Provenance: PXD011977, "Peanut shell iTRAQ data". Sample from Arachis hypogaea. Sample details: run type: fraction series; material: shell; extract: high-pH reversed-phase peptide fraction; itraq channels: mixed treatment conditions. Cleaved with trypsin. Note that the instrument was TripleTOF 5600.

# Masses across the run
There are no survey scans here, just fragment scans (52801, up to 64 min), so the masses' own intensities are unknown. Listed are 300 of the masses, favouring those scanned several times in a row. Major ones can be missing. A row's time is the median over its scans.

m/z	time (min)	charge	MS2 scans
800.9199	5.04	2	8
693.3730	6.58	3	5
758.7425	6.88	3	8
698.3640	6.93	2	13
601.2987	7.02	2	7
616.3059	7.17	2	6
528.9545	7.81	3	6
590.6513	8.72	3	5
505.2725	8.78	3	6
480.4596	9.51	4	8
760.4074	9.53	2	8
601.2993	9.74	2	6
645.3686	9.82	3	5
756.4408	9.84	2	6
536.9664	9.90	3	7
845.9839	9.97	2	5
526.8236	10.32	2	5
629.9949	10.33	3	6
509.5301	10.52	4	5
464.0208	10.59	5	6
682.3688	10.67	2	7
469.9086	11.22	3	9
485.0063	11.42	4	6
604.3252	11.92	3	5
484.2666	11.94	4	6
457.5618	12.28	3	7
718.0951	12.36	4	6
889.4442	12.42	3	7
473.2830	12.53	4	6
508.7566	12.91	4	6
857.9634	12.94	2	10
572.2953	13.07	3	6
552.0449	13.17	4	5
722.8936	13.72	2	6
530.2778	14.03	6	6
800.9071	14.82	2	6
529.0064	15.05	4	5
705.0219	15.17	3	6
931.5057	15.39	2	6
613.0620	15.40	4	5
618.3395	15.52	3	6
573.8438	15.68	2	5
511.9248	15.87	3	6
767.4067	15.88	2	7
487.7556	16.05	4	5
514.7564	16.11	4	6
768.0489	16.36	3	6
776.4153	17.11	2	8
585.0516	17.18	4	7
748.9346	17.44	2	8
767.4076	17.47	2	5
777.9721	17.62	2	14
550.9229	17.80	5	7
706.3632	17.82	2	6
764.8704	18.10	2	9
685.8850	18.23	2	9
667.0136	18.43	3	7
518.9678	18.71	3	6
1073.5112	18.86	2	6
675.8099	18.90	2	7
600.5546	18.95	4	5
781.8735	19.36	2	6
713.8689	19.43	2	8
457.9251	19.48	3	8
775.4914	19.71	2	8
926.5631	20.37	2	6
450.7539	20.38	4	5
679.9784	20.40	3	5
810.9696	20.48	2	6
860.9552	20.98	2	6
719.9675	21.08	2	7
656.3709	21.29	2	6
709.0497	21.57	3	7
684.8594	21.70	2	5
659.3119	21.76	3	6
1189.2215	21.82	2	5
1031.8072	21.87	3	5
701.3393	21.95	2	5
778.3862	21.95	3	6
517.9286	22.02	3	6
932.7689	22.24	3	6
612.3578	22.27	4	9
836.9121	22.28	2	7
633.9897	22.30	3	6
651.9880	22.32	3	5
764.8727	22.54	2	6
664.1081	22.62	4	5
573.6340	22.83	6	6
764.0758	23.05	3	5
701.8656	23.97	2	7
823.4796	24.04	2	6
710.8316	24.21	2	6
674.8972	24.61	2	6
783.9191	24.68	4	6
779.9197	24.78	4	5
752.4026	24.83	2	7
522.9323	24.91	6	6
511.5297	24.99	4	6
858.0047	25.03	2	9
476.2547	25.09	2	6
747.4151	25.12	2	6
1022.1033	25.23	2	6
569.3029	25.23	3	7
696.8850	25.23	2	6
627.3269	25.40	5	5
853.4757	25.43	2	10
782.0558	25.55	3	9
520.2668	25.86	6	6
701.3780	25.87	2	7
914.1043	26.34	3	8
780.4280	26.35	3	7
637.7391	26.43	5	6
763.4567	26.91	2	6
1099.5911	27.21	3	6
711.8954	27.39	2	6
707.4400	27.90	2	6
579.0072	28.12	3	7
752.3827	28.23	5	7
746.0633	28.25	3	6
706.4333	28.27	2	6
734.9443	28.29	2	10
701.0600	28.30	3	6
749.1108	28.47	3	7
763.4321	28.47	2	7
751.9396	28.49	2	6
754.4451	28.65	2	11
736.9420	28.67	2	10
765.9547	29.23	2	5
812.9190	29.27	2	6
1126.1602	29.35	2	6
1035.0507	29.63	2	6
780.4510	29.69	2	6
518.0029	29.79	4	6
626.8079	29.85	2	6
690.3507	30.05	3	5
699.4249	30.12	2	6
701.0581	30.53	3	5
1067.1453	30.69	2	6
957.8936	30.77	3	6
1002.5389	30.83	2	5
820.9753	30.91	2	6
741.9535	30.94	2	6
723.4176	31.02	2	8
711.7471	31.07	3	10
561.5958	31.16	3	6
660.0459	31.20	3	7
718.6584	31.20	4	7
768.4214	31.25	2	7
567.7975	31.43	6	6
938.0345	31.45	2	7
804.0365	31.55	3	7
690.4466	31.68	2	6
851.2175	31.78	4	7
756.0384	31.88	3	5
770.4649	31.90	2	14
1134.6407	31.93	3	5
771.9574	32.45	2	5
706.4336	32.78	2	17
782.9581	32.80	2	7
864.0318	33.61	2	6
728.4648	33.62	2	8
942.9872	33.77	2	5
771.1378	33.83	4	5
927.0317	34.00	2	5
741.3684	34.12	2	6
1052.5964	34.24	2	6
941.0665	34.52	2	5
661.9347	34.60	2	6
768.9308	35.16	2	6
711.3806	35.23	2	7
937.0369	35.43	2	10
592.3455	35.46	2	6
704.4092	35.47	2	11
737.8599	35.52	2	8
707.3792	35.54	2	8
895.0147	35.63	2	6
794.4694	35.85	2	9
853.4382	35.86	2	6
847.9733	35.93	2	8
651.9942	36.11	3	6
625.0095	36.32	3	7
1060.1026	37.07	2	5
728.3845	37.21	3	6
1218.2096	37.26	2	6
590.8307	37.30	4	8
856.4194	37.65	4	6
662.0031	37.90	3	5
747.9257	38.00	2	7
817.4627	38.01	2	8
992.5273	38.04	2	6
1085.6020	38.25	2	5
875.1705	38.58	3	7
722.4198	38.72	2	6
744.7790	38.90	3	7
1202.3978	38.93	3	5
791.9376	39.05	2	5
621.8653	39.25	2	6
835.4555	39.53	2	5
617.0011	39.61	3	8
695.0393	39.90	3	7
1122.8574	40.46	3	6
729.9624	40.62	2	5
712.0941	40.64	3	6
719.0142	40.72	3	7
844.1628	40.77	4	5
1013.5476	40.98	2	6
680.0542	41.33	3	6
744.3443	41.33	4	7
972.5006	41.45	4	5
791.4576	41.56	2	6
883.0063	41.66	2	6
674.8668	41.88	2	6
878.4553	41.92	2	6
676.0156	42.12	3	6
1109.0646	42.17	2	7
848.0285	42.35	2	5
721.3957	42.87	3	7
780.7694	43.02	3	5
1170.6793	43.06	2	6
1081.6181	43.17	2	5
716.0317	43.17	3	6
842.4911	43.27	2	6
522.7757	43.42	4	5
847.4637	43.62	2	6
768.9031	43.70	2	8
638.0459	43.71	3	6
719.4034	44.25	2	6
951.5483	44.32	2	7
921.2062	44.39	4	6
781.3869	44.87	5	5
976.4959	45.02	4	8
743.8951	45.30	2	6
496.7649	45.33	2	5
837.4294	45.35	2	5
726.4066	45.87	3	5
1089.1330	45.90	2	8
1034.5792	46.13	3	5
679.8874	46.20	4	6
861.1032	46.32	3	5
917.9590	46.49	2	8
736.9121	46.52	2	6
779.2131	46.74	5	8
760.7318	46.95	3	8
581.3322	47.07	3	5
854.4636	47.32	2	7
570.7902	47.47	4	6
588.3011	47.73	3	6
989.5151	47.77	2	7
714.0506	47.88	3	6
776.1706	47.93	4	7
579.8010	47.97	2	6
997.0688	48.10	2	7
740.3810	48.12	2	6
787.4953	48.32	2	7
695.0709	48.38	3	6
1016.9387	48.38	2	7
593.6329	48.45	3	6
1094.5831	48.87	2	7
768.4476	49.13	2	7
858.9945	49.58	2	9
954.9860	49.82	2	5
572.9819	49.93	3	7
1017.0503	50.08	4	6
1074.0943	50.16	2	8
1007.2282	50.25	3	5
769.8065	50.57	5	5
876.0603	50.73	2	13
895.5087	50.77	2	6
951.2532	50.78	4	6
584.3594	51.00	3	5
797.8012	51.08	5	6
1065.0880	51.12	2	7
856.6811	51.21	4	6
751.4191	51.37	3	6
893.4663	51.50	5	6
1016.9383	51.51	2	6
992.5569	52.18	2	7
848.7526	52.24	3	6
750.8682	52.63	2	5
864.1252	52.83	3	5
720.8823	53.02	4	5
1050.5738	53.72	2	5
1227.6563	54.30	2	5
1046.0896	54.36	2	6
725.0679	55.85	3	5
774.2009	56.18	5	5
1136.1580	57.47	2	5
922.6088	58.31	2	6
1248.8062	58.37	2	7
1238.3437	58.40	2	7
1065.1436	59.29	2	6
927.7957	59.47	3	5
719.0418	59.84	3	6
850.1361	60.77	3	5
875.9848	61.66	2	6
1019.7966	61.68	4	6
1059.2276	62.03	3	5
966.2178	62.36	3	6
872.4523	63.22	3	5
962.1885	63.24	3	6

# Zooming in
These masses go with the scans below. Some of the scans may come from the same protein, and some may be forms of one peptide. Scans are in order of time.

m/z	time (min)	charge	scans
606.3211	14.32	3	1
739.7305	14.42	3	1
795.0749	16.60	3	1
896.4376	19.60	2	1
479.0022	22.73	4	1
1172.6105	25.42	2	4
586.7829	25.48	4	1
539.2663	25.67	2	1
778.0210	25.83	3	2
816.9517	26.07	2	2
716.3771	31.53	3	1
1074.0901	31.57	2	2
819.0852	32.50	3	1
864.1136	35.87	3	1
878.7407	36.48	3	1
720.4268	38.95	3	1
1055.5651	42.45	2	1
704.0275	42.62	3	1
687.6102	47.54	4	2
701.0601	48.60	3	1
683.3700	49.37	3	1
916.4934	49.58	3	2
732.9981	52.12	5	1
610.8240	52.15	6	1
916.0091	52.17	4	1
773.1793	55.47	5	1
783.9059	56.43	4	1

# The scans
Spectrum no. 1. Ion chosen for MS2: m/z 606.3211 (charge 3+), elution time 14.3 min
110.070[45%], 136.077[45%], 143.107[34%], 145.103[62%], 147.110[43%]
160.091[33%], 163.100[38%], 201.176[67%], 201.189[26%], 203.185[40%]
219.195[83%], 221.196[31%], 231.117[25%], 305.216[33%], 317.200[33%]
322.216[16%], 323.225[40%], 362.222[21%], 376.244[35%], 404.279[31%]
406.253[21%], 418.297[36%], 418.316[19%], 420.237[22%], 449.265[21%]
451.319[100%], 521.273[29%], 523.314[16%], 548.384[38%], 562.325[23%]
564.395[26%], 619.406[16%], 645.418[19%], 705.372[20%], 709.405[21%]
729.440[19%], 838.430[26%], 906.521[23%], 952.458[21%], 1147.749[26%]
Best match: [+304.2054]-AFGEENEATIK[+304.2054], probability 80%
Interpreted peaks:
- b(1), 376.244
- y(1), 451.319
- b(2), 523.314
- b(3)-H2O, 562.325
- y(2), 564.395
- b(5), 838.430
- b(6), 952.458

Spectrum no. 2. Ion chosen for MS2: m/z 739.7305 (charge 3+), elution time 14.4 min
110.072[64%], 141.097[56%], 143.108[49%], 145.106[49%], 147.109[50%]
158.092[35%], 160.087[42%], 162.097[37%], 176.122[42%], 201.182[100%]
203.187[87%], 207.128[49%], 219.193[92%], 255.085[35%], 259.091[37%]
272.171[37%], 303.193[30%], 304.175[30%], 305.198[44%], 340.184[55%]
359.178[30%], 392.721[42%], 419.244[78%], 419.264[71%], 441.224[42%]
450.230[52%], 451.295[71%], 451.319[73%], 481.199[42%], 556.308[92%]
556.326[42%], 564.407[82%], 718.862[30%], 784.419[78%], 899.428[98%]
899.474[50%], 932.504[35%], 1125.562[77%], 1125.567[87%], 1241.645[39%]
Best match: [+304.2054]-NHLDDPEIESAQLK[+304.2054], probability 90%
Interpreted peaks:
- immonium H, 110.072
- b(4)^2+, 392.721
- b(5)-H2O^2+, 441.224
- b(5)^2+, 450.230
- y(1), 451.319
- b(2), 556.308
- y(2), 564.407
- b(10)-H2O^2+, 718.862
- b(4), 784.419
- b(7), 1125.562

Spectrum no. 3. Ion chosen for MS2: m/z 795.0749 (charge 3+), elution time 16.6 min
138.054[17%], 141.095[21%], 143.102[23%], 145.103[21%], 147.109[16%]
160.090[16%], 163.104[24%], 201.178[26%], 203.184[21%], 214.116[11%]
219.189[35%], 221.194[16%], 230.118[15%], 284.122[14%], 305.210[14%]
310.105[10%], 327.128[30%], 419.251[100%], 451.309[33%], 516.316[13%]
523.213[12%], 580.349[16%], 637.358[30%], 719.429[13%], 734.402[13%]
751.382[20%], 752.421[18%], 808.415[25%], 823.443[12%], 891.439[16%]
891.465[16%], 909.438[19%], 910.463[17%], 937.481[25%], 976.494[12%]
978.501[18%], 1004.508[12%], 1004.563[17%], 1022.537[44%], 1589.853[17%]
Best match: [+304.2054]-NPYETLPDNVNANGEK[+304.2054], probability 90%
Interpreted peaks:
- tag ion, 305.210
- internal-PDN, 327.128
- b(1), 419.251
- y(1), 451.309
- b(2), 516.316
- y(2), 580.349
- y(4)-NH3, 734.402
- b(4), 808.415
- b(5)-H2O, 891.439
- b(5), 909.438
- b(6)-H2O, 1004.508
- b(6), 1022.537

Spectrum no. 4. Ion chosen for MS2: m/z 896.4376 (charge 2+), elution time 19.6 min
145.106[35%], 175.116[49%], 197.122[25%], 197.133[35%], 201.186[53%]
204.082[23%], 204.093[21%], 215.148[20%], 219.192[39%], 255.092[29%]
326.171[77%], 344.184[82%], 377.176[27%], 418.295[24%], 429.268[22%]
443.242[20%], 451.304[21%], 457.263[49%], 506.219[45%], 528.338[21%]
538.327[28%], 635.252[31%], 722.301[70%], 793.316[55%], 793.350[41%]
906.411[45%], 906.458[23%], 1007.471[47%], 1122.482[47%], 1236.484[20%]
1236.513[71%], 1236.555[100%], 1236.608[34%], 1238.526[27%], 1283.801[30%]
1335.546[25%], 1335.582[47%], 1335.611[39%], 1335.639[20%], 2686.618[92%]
Best match: ITELVNDTLASEESDR, probability 99%
Interpreted peaks:
- y(1), 175.116
- b(3)-H2O, 326.171
- b(3), 344.184
- y(3), 377.176
- a(4), 429.268
- b(4), 457.263
- y(4), 506.219
- b(5)-H2O, 538.327
- y(5), 635.252
- y(6), 722.301
- y(7), 793.316
- y(8), 906.411
- y(9), 1007.471
- y(10), 1122.482
- y(11), 1236.513
- y(12), 1335.611

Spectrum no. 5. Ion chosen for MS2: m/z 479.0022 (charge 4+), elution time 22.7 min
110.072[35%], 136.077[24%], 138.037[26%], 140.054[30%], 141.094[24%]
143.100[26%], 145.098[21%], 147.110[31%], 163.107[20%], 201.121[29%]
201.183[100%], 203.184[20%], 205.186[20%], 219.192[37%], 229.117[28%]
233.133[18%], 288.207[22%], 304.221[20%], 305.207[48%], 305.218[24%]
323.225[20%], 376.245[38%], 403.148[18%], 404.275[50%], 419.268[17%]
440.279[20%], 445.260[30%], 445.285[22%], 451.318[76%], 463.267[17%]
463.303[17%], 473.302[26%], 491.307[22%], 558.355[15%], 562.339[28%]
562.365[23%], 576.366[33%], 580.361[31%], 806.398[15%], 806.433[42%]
Best match: [+304.2054]-VSAEDLDADLEK[+304.2054], probability 90%
Interpreted peaks:
- internal-SAED, 403.148
- b(1), 404.275
- y(1), 451.318
- b(2)-H2O, 473.302
- b(2), 491.307
- y(2), 580.361
- b(5), 806.433

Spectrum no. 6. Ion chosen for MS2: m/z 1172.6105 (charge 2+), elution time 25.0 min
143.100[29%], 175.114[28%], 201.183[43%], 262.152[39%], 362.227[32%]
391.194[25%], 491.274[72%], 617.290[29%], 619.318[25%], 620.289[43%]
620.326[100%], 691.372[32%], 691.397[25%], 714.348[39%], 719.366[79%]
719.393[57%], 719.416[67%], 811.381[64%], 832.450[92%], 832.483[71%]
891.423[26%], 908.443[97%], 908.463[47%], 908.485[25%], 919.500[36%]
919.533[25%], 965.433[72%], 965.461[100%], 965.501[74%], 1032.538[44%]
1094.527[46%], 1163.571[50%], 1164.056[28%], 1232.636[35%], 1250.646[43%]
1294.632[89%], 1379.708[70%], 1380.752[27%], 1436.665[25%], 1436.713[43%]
Best match: [+304.2054]-GEEVISMTVEGPPPPEESR, probability 99%
Interpreted peaks:
- y(2), 262.152
- y(3), 391.194
- b(2), 491.274
- y(5), 617.290
- b(3), 620.326
- a(4), 691.397
- y(6), 714.348
- b(4), 719.393
- y(7), 811.381
- b(5), 832.483
- y(8)-NH3, 891.423
- y(8), 908.443
- b(6), 919.500
- y(9), 965.461
- b(7)-H2O, 1032.538
- y(10), 1094.527
- parent-H2O^2+, 1163.571
- parent-NH3^2+, 1164.056
- b(9)-H2O, 1232.636
- b(9), 1250.646
- y(12), 1294.632
- b(10), 1379.708
- b(11), 1436.713

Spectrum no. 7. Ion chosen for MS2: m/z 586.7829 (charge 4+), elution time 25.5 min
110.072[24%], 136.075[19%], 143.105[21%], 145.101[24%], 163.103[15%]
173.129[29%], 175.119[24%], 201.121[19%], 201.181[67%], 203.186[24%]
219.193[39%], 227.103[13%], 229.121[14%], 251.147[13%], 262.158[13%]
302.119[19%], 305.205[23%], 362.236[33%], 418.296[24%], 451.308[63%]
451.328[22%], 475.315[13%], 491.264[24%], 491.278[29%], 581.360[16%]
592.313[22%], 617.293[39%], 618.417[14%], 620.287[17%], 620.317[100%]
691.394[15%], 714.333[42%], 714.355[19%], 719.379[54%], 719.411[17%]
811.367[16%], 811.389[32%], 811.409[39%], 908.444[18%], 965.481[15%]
The same neutral mass as scan 6, at another charge. Recurring here: that scan's b(2), b(3), b(4), y(5), y(6), y(7), y(8) and y(9).
Best match: [+304.2054]-GEEVISMTVEGPPPPEESR, probability 99%
Interpreted peaks:
- y(1), 175.119
- b(1), 362.236
- b(2), 491.278
- a(3), 592.313
- y(5), 617.293
- b(3), 620.317
- a(4), 691.394
- y(6), 714.333
- b(4), 719.379
- y(7), 811.389
- y(8), 908.444
- y(9), 965.481

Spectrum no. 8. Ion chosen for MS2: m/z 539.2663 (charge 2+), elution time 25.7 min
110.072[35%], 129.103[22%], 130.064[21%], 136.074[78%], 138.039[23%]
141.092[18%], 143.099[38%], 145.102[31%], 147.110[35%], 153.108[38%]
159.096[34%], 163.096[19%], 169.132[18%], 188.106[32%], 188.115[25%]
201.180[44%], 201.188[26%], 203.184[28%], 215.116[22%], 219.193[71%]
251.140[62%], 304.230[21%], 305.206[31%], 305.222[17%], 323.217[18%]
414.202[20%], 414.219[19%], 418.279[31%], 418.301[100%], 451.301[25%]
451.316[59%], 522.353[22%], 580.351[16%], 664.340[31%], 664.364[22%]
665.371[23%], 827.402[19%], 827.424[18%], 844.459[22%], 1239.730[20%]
Best match: no confident match

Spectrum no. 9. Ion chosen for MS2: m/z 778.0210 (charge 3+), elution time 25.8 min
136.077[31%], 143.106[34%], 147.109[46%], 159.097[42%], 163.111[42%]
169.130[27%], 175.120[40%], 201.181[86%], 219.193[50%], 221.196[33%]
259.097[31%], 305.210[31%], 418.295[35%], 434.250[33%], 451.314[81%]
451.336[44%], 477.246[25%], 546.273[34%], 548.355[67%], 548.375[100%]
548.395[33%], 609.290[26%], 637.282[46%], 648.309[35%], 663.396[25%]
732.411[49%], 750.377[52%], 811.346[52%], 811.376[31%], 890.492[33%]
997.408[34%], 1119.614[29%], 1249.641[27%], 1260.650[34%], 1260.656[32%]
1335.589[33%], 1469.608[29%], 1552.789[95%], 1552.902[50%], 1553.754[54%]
Best match: [+304.2054]-GDC[+57.0215]IIDGGNEWYENTER, probability 90%
Interpreted peaks:
- immonium Y, 136.077
- y(1), 175.120
- tag ion, 305.210
- a(3), 609.290
- b(3), 637.282
- b(4), 750.377
- y(6), 811.346
- b(10), 1335.589
- y(12), 1469.608

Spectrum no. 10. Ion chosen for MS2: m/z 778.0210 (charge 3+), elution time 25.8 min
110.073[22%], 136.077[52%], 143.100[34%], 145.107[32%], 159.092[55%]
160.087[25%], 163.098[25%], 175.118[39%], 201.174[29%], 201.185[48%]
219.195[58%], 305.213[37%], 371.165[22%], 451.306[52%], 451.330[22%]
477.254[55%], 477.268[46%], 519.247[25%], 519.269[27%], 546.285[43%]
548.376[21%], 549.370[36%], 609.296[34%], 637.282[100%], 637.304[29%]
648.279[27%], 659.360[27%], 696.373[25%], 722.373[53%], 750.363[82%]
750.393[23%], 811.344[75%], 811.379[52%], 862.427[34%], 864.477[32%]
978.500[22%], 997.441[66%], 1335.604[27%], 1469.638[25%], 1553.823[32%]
Same precursor as scan 9 and at about the same time. Shared peaks include that scan's b(3), b(4), b(10), y(1) and y(6).
Best match: [+304.2054]-GDC[+57.0215]IIDGGNEWYENTER, probability 99%
Interpreted peaks:
- immonium Y, 136.077
- immonium W, 159.092
- y(1), 175.118
- tag ion, 305.213
- b(2), 477.268
- y(4), 519.247
- a(3), 609.296
- b(3), 637.282
- y(5), 648.279
- a(4), 722.373
- b(4), 750.363
- y(6), 811.344
- b(6), 978.500
- y(7), 997.441
- b(10), 1335.604

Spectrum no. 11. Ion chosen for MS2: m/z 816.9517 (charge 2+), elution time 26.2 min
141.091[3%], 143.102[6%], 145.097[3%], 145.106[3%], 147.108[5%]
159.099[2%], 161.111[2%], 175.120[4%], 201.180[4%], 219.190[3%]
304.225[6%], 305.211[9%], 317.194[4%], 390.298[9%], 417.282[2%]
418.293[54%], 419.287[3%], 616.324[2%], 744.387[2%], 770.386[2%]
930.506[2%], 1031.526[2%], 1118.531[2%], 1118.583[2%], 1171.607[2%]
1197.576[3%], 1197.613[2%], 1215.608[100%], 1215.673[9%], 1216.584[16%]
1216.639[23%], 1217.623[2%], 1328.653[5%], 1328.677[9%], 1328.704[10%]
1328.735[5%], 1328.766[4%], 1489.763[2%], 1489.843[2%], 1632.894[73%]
Best match: [+304.2054]-IPSTWQGIEAAR, probability 90%
Interpreted peaks:
- y(1), 175.120
- tag ion, 305.211
- y(3), 317.194
- a(1), 390.298
- b(1), 418.293
- y(7), 744.387
- y(9), 1031.526
- y(11)-H2O, 1197.613
- y(11), 1215.608
- parent, 1632.894

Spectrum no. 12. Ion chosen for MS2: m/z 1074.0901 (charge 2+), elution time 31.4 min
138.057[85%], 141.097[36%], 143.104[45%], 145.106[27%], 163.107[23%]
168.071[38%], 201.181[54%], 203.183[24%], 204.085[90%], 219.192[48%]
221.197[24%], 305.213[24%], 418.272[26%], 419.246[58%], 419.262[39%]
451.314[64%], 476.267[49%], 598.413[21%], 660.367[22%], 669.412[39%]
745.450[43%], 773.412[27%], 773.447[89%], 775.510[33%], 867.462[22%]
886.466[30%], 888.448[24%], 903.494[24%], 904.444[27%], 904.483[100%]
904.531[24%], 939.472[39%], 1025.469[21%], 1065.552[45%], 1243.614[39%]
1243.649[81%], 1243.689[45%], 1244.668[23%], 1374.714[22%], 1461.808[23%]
Best match: [+304.2054]-NGPSLMPGGSFEAFK[+304.2054], probability 90%
Interpreted peaks:
- tag ion, 305.213
- b(1), 419.262
- y(1), 451.314
- b(4), 660.367
- y(3), 669.412
- a(5), 745.450
- b(5), 773.447
- b(6)-H2O, 886.466
- b(6), 904.483
- parent-NH3^2+, 1065.552
- y(9), 1243.649
- y(10), 1374.714

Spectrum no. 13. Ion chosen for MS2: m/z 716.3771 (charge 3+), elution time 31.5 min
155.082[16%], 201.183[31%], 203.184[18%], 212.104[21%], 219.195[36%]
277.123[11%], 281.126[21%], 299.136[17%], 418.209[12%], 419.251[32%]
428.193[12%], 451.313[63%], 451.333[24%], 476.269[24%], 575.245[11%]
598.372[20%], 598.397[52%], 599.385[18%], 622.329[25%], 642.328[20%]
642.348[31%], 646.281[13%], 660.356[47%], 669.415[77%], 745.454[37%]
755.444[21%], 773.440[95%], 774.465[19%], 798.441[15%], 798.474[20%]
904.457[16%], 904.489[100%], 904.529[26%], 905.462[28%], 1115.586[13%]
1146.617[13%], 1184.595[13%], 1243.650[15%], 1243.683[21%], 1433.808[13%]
Same neutral mass as scan 12, in a different charge state and at about the same time. Recurring here: that scan's b(1), b(4), b(5), b(6), y(1), y(3) and y(9).
Best match: [+304.2054]-NGPSLMPGGSFEAFK[+304.2054], probability 99%
Interpreted peaks:
- internal-GP, 155.082
- b(1), 419.251
- y(1), 451.313
- b(2), 476.269
- internal-PGGSFE, 575.245
- y(2), 598.372
- y(9)^2+, 622.329
- b(4)-H2O, 642.348
- b(4), 660.356
- y(3), 669.415
- b(5)-H2O, 755.444
- b(5), 773.440
- y(4), 798.474
- b(6), 904.489
- b(9), 1115.586
- y(8), 1146.617
- b(10)-H2O, 1184.595
- y(9), 1243.650

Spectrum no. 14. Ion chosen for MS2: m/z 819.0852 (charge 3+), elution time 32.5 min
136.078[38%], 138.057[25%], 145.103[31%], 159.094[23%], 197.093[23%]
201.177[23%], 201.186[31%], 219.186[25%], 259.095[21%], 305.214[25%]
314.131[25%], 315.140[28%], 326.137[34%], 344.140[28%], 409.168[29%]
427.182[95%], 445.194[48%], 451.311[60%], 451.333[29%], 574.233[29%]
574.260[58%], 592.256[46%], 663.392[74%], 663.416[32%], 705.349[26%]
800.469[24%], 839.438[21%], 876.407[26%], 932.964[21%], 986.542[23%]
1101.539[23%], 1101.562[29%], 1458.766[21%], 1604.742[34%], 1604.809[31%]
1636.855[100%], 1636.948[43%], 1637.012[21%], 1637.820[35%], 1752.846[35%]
Best match: [+42.0106]-ATETFLFTSESVNEGHPDK[+304.2054], probability 90%
Interpreted peaks:
- b(2)-H2O, 197.093
- b(3)-H2O, 326.137
- b(3), 344.140
- b(4)-H2O, 427.182
- b(4), 445.194
- y(1), 451.311
- b(5)-H2O, 574.260
- b(5), 592.256
- y(3), 663.392
- b(6), 705.349
- y(4), 800.469

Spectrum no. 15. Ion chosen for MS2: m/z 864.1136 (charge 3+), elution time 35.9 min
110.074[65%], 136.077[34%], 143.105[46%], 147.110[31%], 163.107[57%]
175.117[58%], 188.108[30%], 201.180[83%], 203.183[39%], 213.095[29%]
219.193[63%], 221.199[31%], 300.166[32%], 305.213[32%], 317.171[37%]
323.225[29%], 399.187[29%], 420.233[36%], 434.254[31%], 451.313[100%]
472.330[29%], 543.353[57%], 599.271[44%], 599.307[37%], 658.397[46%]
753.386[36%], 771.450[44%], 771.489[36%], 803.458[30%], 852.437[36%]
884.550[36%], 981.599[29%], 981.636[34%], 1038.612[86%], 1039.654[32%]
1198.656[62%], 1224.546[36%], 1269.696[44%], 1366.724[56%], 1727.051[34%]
Best match: VTFHNPGVQEDPAC[+57.0215]GPLLDAIAIR, probability 90%
Interpreted peaks:
- immonium H, 110.074
- y(1), 175.117
- y(4), 472.330
- y(5), 543.353
- y(6), 658.397
- b(8), 852.437
- y(8), 884.550
- y(9), 981.599
- y(10), 1038.612
- y(11), 1198.656
- b(11), 1224.546
- y(12), 1269.696
- y(13), 1366.724

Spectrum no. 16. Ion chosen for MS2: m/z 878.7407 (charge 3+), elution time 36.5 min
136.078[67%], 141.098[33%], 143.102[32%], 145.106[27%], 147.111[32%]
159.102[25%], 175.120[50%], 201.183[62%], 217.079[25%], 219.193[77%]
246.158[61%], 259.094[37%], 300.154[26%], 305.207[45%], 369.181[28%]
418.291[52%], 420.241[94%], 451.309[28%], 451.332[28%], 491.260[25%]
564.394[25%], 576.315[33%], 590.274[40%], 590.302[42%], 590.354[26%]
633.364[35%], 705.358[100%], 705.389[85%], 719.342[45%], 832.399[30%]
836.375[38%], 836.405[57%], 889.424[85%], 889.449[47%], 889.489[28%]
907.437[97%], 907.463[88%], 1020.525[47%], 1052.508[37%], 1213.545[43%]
Best match: [+304.2054]-N[+0.9840]AVDMALADSEC[+57.0215]YGLENTEAR, probability 99%
Interpreted peaks:
- immonium Y, 136.078
- y(1), 175.120
- y(2), 246.158
- b(1), 420.241
- y(5), 590.302
- b(3), 590.354
- b(4), 705.358
- y(6), 719.342
- b(5), 836.405
- y(8), 889.449
- b(6), 907.437
- b(7), 1020.525
- y(9), 1052.508

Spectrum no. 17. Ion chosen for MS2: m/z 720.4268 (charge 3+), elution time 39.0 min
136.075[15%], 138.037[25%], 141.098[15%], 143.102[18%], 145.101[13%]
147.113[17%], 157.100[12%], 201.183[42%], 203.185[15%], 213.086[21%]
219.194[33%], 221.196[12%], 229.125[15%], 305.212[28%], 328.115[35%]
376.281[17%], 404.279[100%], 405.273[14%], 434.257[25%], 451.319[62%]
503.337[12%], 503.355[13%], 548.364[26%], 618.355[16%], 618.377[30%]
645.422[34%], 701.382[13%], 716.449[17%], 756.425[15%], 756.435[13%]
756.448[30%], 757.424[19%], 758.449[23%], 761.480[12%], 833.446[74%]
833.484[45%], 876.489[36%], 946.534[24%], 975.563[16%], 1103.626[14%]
Best match: [+304.2054]-ELTLDVQNIIAPPK[+304.2054], probability 99%
Interpreted peaks:
- tag ion, 305.212
- b(1), 434.257
- y(1), 451.319
- y(2), 548.364
- y(3), 645.422
- y(4), 716.449
- y(11)^2+, 756.448
- b(4), 761.480
- b(5), 876.489
- b(6), 975.563
- b(7), 1103.626

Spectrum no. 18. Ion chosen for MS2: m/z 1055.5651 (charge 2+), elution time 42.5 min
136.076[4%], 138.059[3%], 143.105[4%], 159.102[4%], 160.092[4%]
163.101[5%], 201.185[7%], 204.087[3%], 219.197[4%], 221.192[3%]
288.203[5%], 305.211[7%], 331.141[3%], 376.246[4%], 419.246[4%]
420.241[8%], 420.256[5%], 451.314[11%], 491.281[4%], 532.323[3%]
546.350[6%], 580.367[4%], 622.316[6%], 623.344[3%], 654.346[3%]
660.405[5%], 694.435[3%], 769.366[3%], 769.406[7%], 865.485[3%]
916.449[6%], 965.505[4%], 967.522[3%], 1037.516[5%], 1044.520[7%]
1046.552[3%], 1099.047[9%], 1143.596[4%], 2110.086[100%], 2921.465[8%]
Best match: [+304.2054]-DAMFFQVASDGWK[+304.2054], probability 99%
Interpreted peaks:
- b(1), 420.241
- y(1), 451.314
- b(2), 491.281
- b(3), 622.316
- y(3), 694.435
- b(5), 916.449
- y(6), 967.522
- b(6), 1044.520
- parent-H2O^2+, 1046.552
- b(7), 1143.596

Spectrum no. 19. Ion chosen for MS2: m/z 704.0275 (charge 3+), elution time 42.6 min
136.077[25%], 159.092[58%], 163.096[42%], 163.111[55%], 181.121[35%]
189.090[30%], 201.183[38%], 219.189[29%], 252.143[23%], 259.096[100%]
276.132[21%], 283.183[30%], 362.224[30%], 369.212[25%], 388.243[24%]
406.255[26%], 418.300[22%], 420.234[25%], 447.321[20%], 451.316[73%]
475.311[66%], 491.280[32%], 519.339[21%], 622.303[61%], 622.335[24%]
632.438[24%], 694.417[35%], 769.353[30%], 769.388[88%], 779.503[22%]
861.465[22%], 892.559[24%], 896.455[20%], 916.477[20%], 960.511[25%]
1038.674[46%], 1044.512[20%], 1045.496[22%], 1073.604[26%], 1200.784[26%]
The same neutral mass as scan 18, in a different charge state and at about the same time. Shared peaks include that scan's b(1), b(2), b(6) and y(1).
Best match: [+304.2054]-DAMFFQVASDGWK[+304.2054], probability 99%
Interpreted peaks:
- immonium W, 159.092
- b(1), 420.234
- y(1), 451.316
- b(2), 491.280
- y(3), 694.417
- b(4), 769.388
- b(6), 1044.512

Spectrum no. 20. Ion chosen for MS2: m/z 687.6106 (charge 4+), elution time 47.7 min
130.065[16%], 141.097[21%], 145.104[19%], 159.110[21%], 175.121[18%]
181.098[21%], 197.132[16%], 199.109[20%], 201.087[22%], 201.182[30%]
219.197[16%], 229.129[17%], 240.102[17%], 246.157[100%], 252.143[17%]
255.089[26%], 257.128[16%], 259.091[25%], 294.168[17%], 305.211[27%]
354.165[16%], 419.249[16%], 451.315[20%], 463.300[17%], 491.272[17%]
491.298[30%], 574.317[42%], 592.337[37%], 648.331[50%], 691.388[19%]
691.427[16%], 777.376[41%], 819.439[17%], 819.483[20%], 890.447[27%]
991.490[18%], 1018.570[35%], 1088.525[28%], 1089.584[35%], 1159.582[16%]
Best match: [+304.2054]-WTVQQAAELSVAAPTIESSLDAR, probability 99%
Interpreted peaks:
- y(1), 175.121
- y(3)^2+, 181.098
- internal-PT, 199.109
- internal-AE, 201.087
- y(2)-NH3, 229.129
- y(2), 246.157
- tag ion, 305.211
- a(1), 463.300
- b(1), 491.298
- b(2), 592.337
- y(6), 648.331
- y(7), 777.376
- y(8), 890.447
- y(9), 991.490
- b(6), 1018.570
- b(7), 1089.584
- y(11), 1159.582

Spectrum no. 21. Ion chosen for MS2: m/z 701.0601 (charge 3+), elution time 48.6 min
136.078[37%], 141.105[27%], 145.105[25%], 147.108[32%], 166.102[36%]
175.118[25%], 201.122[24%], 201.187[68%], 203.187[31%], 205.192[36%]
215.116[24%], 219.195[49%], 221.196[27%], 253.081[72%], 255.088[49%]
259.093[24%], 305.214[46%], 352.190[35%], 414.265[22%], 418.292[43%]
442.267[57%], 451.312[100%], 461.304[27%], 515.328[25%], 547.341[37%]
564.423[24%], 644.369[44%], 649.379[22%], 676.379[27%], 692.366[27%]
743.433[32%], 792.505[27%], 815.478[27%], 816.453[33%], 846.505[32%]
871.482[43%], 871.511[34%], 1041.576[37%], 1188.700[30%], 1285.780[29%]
Best match: [+304.2054]-HFNIPFGLGAVELVAGR, probability 99%
Interpreted peaks:
- y(1), 175.118
- y(2)-NH3, 215.116
- b(3)^2+, 352.190
- b(1), 442.267
- y(5), 515.328
- y(6), 644.369
- y(7), 743.433
- b(4), 816.453
- y(9), 871.511

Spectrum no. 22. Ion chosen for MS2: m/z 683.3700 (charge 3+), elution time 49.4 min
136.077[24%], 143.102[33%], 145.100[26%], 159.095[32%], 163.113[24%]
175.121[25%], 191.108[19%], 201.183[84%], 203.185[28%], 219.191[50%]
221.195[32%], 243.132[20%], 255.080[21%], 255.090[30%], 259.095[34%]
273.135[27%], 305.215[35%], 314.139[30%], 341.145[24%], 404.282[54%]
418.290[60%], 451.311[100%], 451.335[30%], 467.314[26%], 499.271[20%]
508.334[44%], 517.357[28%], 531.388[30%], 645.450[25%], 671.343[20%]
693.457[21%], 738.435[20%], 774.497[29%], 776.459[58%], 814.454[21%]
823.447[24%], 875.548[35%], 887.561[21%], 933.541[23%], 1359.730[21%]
Best match: [+304.2054]-VIQMVVMEDTFK[+304.2054], probability 98%
Interpreted peaks:
- b(1), 404.282
- y(1), 451.311
- b(2), 517.357
- b(4), 776.459
- y(4), 814.454
- b(5), 875.548

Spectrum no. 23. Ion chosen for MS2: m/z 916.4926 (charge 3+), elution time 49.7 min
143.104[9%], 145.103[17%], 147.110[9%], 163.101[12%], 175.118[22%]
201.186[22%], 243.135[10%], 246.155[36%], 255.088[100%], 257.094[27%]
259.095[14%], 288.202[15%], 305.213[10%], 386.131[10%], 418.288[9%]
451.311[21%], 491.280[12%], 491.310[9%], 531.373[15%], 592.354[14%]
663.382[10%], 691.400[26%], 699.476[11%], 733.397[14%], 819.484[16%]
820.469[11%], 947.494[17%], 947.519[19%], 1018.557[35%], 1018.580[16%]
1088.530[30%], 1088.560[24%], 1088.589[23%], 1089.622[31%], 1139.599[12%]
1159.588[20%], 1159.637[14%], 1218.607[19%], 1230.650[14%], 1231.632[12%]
The same neutral mass as scan 20, at another charge, but 2 min later. Recurring here: scan 20's b(6), y(1), y(2) and y(11).
Best match: [+304.2054]-WTVQQAAELSVAAPTIESSLDAR, probability 90%
Interpreted peaks:
- y(1), 175.118
- y(2), 246.155
- tag ion, 305.213
- b(3), 691.400
- b(5), 947.519
- b(6), 1018.557
- y(10), 1088.560
- y(11), 1159.588

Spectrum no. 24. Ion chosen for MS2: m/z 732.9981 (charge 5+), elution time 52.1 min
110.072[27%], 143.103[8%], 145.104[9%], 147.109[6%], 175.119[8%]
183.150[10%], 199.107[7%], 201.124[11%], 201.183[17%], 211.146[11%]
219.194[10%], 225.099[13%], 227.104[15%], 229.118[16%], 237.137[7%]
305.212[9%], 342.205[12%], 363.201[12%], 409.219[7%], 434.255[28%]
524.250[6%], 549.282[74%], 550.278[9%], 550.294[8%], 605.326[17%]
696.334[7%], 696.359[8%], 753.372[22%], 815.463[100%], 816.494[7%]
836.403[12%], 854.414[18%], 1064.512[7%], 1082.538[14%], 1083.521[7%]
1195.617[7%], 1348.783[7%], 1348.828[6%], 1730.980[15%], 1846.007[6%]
Best match: [+304.2054]-EDFGTIDILVHSLAN[+0.9840]GPEVTK[+304.2054]PLLETSR, probability 85% / [+304.2054]-EDFGTIDILVHSLANGPEVTK[+304.2054]PLLETSR selected as M+1, probability 5%
Interpreted peaks (first sequence):
- immonium H, 110.072
- y(1), 175.119
- internal-PL-CO, 183.150
- internal-PE-CO, 199.107
- internal-SL, 201.124
- internal-PL, 211.146
- internal-HS, 225.099
- internal-PE, 227.104
- internal-ID, 229.118
- internal-VH, 237.137
- tag ion, 305.212
- internal-IDI, 342.205
- y(3), 363.201
- internal-HSLA, 409.219
- b(1), 434.255
- b(2), 549.282
- y(5), 605.326
- b(3), 696.359
- b(4), 753.372
- y(7), 815.463
- b(5)-H2O, 836.403
- b(5), 854.414
- b(7)-H2O, 1064.512
- b(7), 1082.538
- b(8), 1195.617
- y(9), 1348.828
- y(13), 1730.980
- y(14), 1846.007

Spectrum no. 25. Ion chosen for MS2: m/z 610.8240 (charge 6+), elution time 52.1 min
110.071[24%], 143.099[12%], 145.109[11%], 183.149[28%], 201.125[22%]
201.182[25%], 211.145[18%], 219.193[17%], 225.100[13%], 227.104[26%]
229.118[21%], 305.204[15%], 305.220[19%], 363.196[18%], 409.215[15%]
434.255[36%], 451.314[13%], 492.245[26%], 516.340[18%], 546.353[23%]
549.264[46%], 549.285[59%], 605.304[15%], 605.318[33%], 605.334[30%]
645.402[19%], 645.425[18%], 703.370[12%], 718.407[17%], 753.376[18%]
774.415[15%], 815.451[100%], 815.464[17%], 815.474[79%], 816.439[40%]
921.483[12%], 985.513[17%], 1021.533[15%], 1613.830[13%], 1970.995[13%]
Compared with scan 24, the neutral mass is about 1.05 Da lighter. Shared peaks include that scan's b(1), b(2), b(4), y(3), y(5) and y(7).
Best match: [+304.2054]-EDFGTIDILVHSLANGPEVTK[+304.2054]PLLETSR, probability 90%
Interpreted peaks:
- immonium H, 110.071
- y(3), 363.196
- b(1), 434.255
- y(4), 492.245
- b(2), 549.285
- y(5), 605.318
- y(6), 718.407
- b(4), 753.376
- y(7), 815.464
- b(12)^2+, 816.439
- b(16)-NH3^2+, 985.513
- b(12)-H2O, 1613.830

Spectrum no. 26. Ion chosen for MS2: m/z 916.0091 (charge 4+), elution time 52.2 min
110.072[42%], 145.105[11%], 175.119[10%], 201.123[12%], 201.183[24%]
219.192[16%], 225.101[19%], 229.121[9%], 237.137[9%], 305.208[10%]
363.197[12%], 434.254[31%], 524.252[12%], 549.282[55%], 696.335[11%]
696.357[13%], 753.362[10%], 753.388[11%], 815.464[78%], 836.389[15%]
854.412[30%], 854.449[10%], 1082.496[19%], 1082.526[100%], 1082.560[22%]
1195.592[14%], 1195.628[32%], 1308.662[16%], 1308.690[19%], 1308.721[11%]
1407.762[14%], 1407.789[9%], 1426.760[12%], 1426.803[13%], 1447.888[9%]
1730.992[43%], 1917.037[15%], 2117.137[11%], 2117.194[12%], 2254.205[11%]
The same neutral mass as scan 24, at another charge and at about the same time. The peaks in common include scan 24's b(4), b(5), b(7), b(8), y(1), y(3), y(7) and y(13).
Best match: [+304.2054]-EDFGTIDILVHSLAN[+0.9840]GPEVTK[+304.2054]PLLETSR, probability 90% / [+304.2054]-EDFGTIDILVHSLANGPEVTK[+304.2054]PLLETSR selected as M+1, probability 5%
Interpreted peaks (first sequence):
- immonium H, 110.072
- y(1), 175.119
- internal-SL, 201.123
- y(3), 363.197
- b(1), 434.254
- b(2), 549.282
- b(3), 696.357
- b(4), 753.362
- y(7), 815.464
- b(5), 854.412
- b(7), 1082.526
- b(8), 1195.628
- b(9), 1308.690
- b(10), 1407.762
- y(10), 1447.888
- y(13), 1730.992
- y(15), 1917.037
- y(17), 2117.194
- y(18), 2254.205

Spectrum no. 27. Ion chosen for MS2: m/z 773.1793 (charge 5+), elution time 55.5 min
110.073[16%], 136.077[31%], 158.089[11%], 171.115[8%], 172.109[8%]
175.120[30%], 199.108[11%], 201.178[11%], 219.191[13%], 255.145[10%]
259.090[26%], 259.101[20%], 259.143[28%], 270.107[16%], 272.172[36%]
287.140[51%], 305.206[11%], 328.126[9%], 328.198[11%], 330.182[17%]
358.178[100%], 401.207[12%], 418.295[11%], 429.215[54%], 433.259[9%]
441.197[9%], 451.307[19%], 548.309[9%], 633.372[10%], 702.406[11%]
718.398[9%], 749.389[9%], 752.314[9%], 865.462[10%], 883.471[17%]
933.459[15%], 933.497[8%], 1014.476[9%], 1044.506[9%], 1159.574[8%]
Best match: [+304.2054]-QSLSYLDGSLPGDYGFDPLGLSDPEGTGGFIEPR selected as M+1, probability 60%
Interpreted peaks:
- immonium Y, 136.077
- y(1), 175.120
- y(2)-NH3, 255.145
- internal-PGD, 270.107
- y(2), 272.172
- y(3), 401.207
- b(4)-H2O, 702.406
- y(6), 718.398
- b(5)-H2O, 865.462
- b(5), 883.471
- y(9), 933.497
- y(10)-H2O, 1044.506
- y(11), 1159.574

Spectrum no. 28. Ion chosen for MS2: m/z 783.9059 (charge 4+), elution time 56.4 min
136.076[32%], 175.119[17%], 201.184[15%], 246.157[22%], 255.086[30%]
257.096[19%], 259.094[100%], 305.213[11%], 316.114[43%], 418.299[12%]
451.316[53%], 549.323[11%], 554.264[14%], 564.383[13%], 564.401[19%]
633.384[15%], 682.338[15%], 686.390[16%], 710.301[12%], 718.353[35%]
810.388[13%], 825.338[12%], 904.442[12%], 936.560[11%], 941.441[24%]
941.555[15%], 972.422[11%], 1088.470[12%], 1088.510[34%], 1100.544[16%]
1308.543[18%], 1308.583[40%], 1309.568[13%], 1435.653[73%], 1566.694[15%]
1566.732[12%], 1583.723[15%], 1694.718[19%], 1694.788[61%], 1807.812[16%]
Best match: [+304.2054]-MIHN[+0.9840]GIEYGDMQLIAEAYDVLK[+304.2054], probability 80%
Interpreted peaks:
- immonium Y, 136.076
- tag ion, 305.213
- y(1), 451.316
- y(2), 564.401
- b(3), 686.390
- b(10)^2+, 718.353
- b(13)^2+, 904.442
- y(5), 941.555
- b(11), 1566.732
- b(12), 1694.788

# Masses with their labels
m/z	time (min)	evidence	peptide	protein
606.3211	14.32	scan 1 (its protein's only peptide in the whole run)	[+304.2054]-AFGEENEATIK[+304.2054] (uncertain)	RCC1-like domain-containing protein (A0A445BRB1), if the peptide is right (rests on one peptide)
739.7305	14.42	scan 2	[+304.2054]-NHLDDPEIESAQLK[+304.2054]	transaldolase (A0A445ASR2)
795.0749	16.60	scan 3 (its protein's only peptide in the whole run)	[+304.2054]-NPYETLPDNVNANGEK[+304.2054]	AMP deaminase (A0A444ZJQ7) (rests on one peptide)
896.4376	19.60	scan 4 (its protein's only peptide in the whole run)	ITELVNDTLASEESDR	3'(2'),5'-bisphosphate nucleotidase (A0A444ZSZ3) (rests on one peptide)
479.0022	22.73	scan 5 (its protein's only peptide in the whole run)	[+304.2054]-VSAEDLDADLEK[+304.2054]	RRM domain-containing protein (A0A445BVK4) (rests on one peptide)
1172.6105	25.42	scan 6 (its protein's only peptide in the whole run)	[+304.2054]-GEEVISMTVEGPPPPEESR	Small nuclear ribonucleoprotein-associated protein (A0A445C3L8) (rests on one peptide)
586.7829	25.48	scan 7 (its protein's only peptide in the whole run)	[+304.2054]-GEEVISMTVEGPPPPEESR	Small nuclear ribonucleoprotein-associated protein (A0A445C3L8) (rests on one peptide)
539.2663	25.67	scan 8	unlabelled	-
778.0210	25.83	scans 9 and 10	[+304.2054]-GDC[+57.0215]IIDGGNEWYENTER	6-phosphogluconate dehydrogenase, decarboxylating (A0A445DAZ1)
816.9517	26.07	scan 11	[+304.2054]-IPSTWQGIEAAR	transaldolase (A0A445ASR2)
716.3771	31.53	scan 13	[+304.2054]-NGPSLMPGGSFEAFK[+304.2054]	6-phosphogluconate dehydrogenase, decarboxylating (A0A445DAZ1)
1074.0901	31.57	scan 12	[+304.2054]-NGPSLMPGGSFEAFK[+304.2054]	6-phosphogluconate dehydrogenase, decarboxylating (A0A445DAZ1)
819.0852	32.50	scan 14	[+42.0106]-ATETFLFTSESVNEGHPDK[+304.2054]	S-adenosylmethionine synthase (A0A444YIX8)
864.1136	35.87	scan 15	VTFHNPGVQEDPAC[+57.0215]GPLLDAIAIR	DUF642 domain-containing protein (A0A445BZF1)
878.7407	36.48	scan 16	[+304.2054]-N[+0.9840]AVDMALADSEC[+57.0215]YGLENTEAR	transaldolase (A0A445ASR2)
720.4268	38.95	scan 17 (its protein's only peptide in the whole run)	[+304.2054]-ELTLDVQNIIAPPK[+304.2054]	Uncharacterized protein (A0A445CW74) (rests on one peptide)
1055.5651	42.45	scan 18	[+304.2054]-DAMFFQVASDGWK[+304.2054]	DUF7963 domain-containing protein (A0A444YY68)
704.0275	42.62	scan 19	[+304.2054]-DAMFFQVASDGWK[+304.2054]	DUF7963 domain-containing protein (A0A444YY68)
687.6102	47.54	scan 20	[+304.2054]-WTVQQAAELSVAAPTIESSLDAR	6-phosphogluconate dehydrogenase, decarboxylating (A0A445DAZ1)
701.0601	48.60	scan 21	[+304.2054]-HFNIPFGLGAVELVAGR	DUF642 domain-containing protein (A0A445BZF1)
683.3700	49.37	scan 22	[+304.2054]-VIQMVVMEDTFK[+304.2054]	DUF7963 domain-containing protein (A0A444YY68)
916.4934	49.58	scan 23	[+304.2054]-WTVQQAAELSVAAPTIESSLDAR	6-phosphogluconate dehydrogenase, decarboxylating (A0A445DAZ1)
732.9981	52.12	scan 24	[+304.2054]-EDFGTIDILVHSLAN[+0.9840]GPEVTK[+304.2054]PLLETSR	ENR1-3
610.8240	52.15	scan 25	[+304.2054]-EDFGTIDILVHSLANGPEVTK[+304.2054]PLLETSR	ENR1-3
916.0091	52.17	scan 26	[+304.2054]-EDFGTIDILVHSLAN[+0.9840]GPEVTK[+304.2054]PLLETSR	ENR1-3
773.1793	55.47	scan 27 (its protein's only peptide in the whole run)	[+304.2054]-QSLSYLDGSLPGDYGFDPLGLSDPEGTGGFIEPR selected as M+1 (uncertain)	Chlorophyll a-b binding protein, chloroplastic (A0A445C2K4), if the peptide is right (rests on one peptide)
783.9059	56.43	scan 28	[+304.2054]-MIHN[+0.9840]GIEYGDMQLIAEAYDVLK[+304.2054] (uncertain)	6-phosphogluconate dehydrogenase, decarboxylating (A0A445DAZ1), if the peptide is right

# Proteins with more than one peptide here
- Scans 2, 11 and 16: 3 peptides of transaldolase (Ahy_B01g053827, A0A445ASR2). These scans cover residues 113-133, 197-208 and 270-283 of its 417 residues.
- Scans 9, 10, 12, 13, 20 and 23: 3 peptides of 6-phosphogluconate dehydrogenase, decarboxylating (Ahy_A04g017421, A0A445DAZ1). These scans cover residues 99-115, 141-155 and 271-293 of its 486 residues. Scan 28 may belong here too.
- Scans 15 and 21: 2 peptides of DUF642 domain-containing protein (Ahy_A08g040392, A0A445BZF1). These scans cover residues 162-185 and 248-264 of its 367 residues.
- Scans 18, 19 and 22: 2 peptides of DUF7963 domain-containing protein (Ahy_B05g074165, A0A444YY68). These scans cover residues 347-359 and 535-546 of its 832 residues.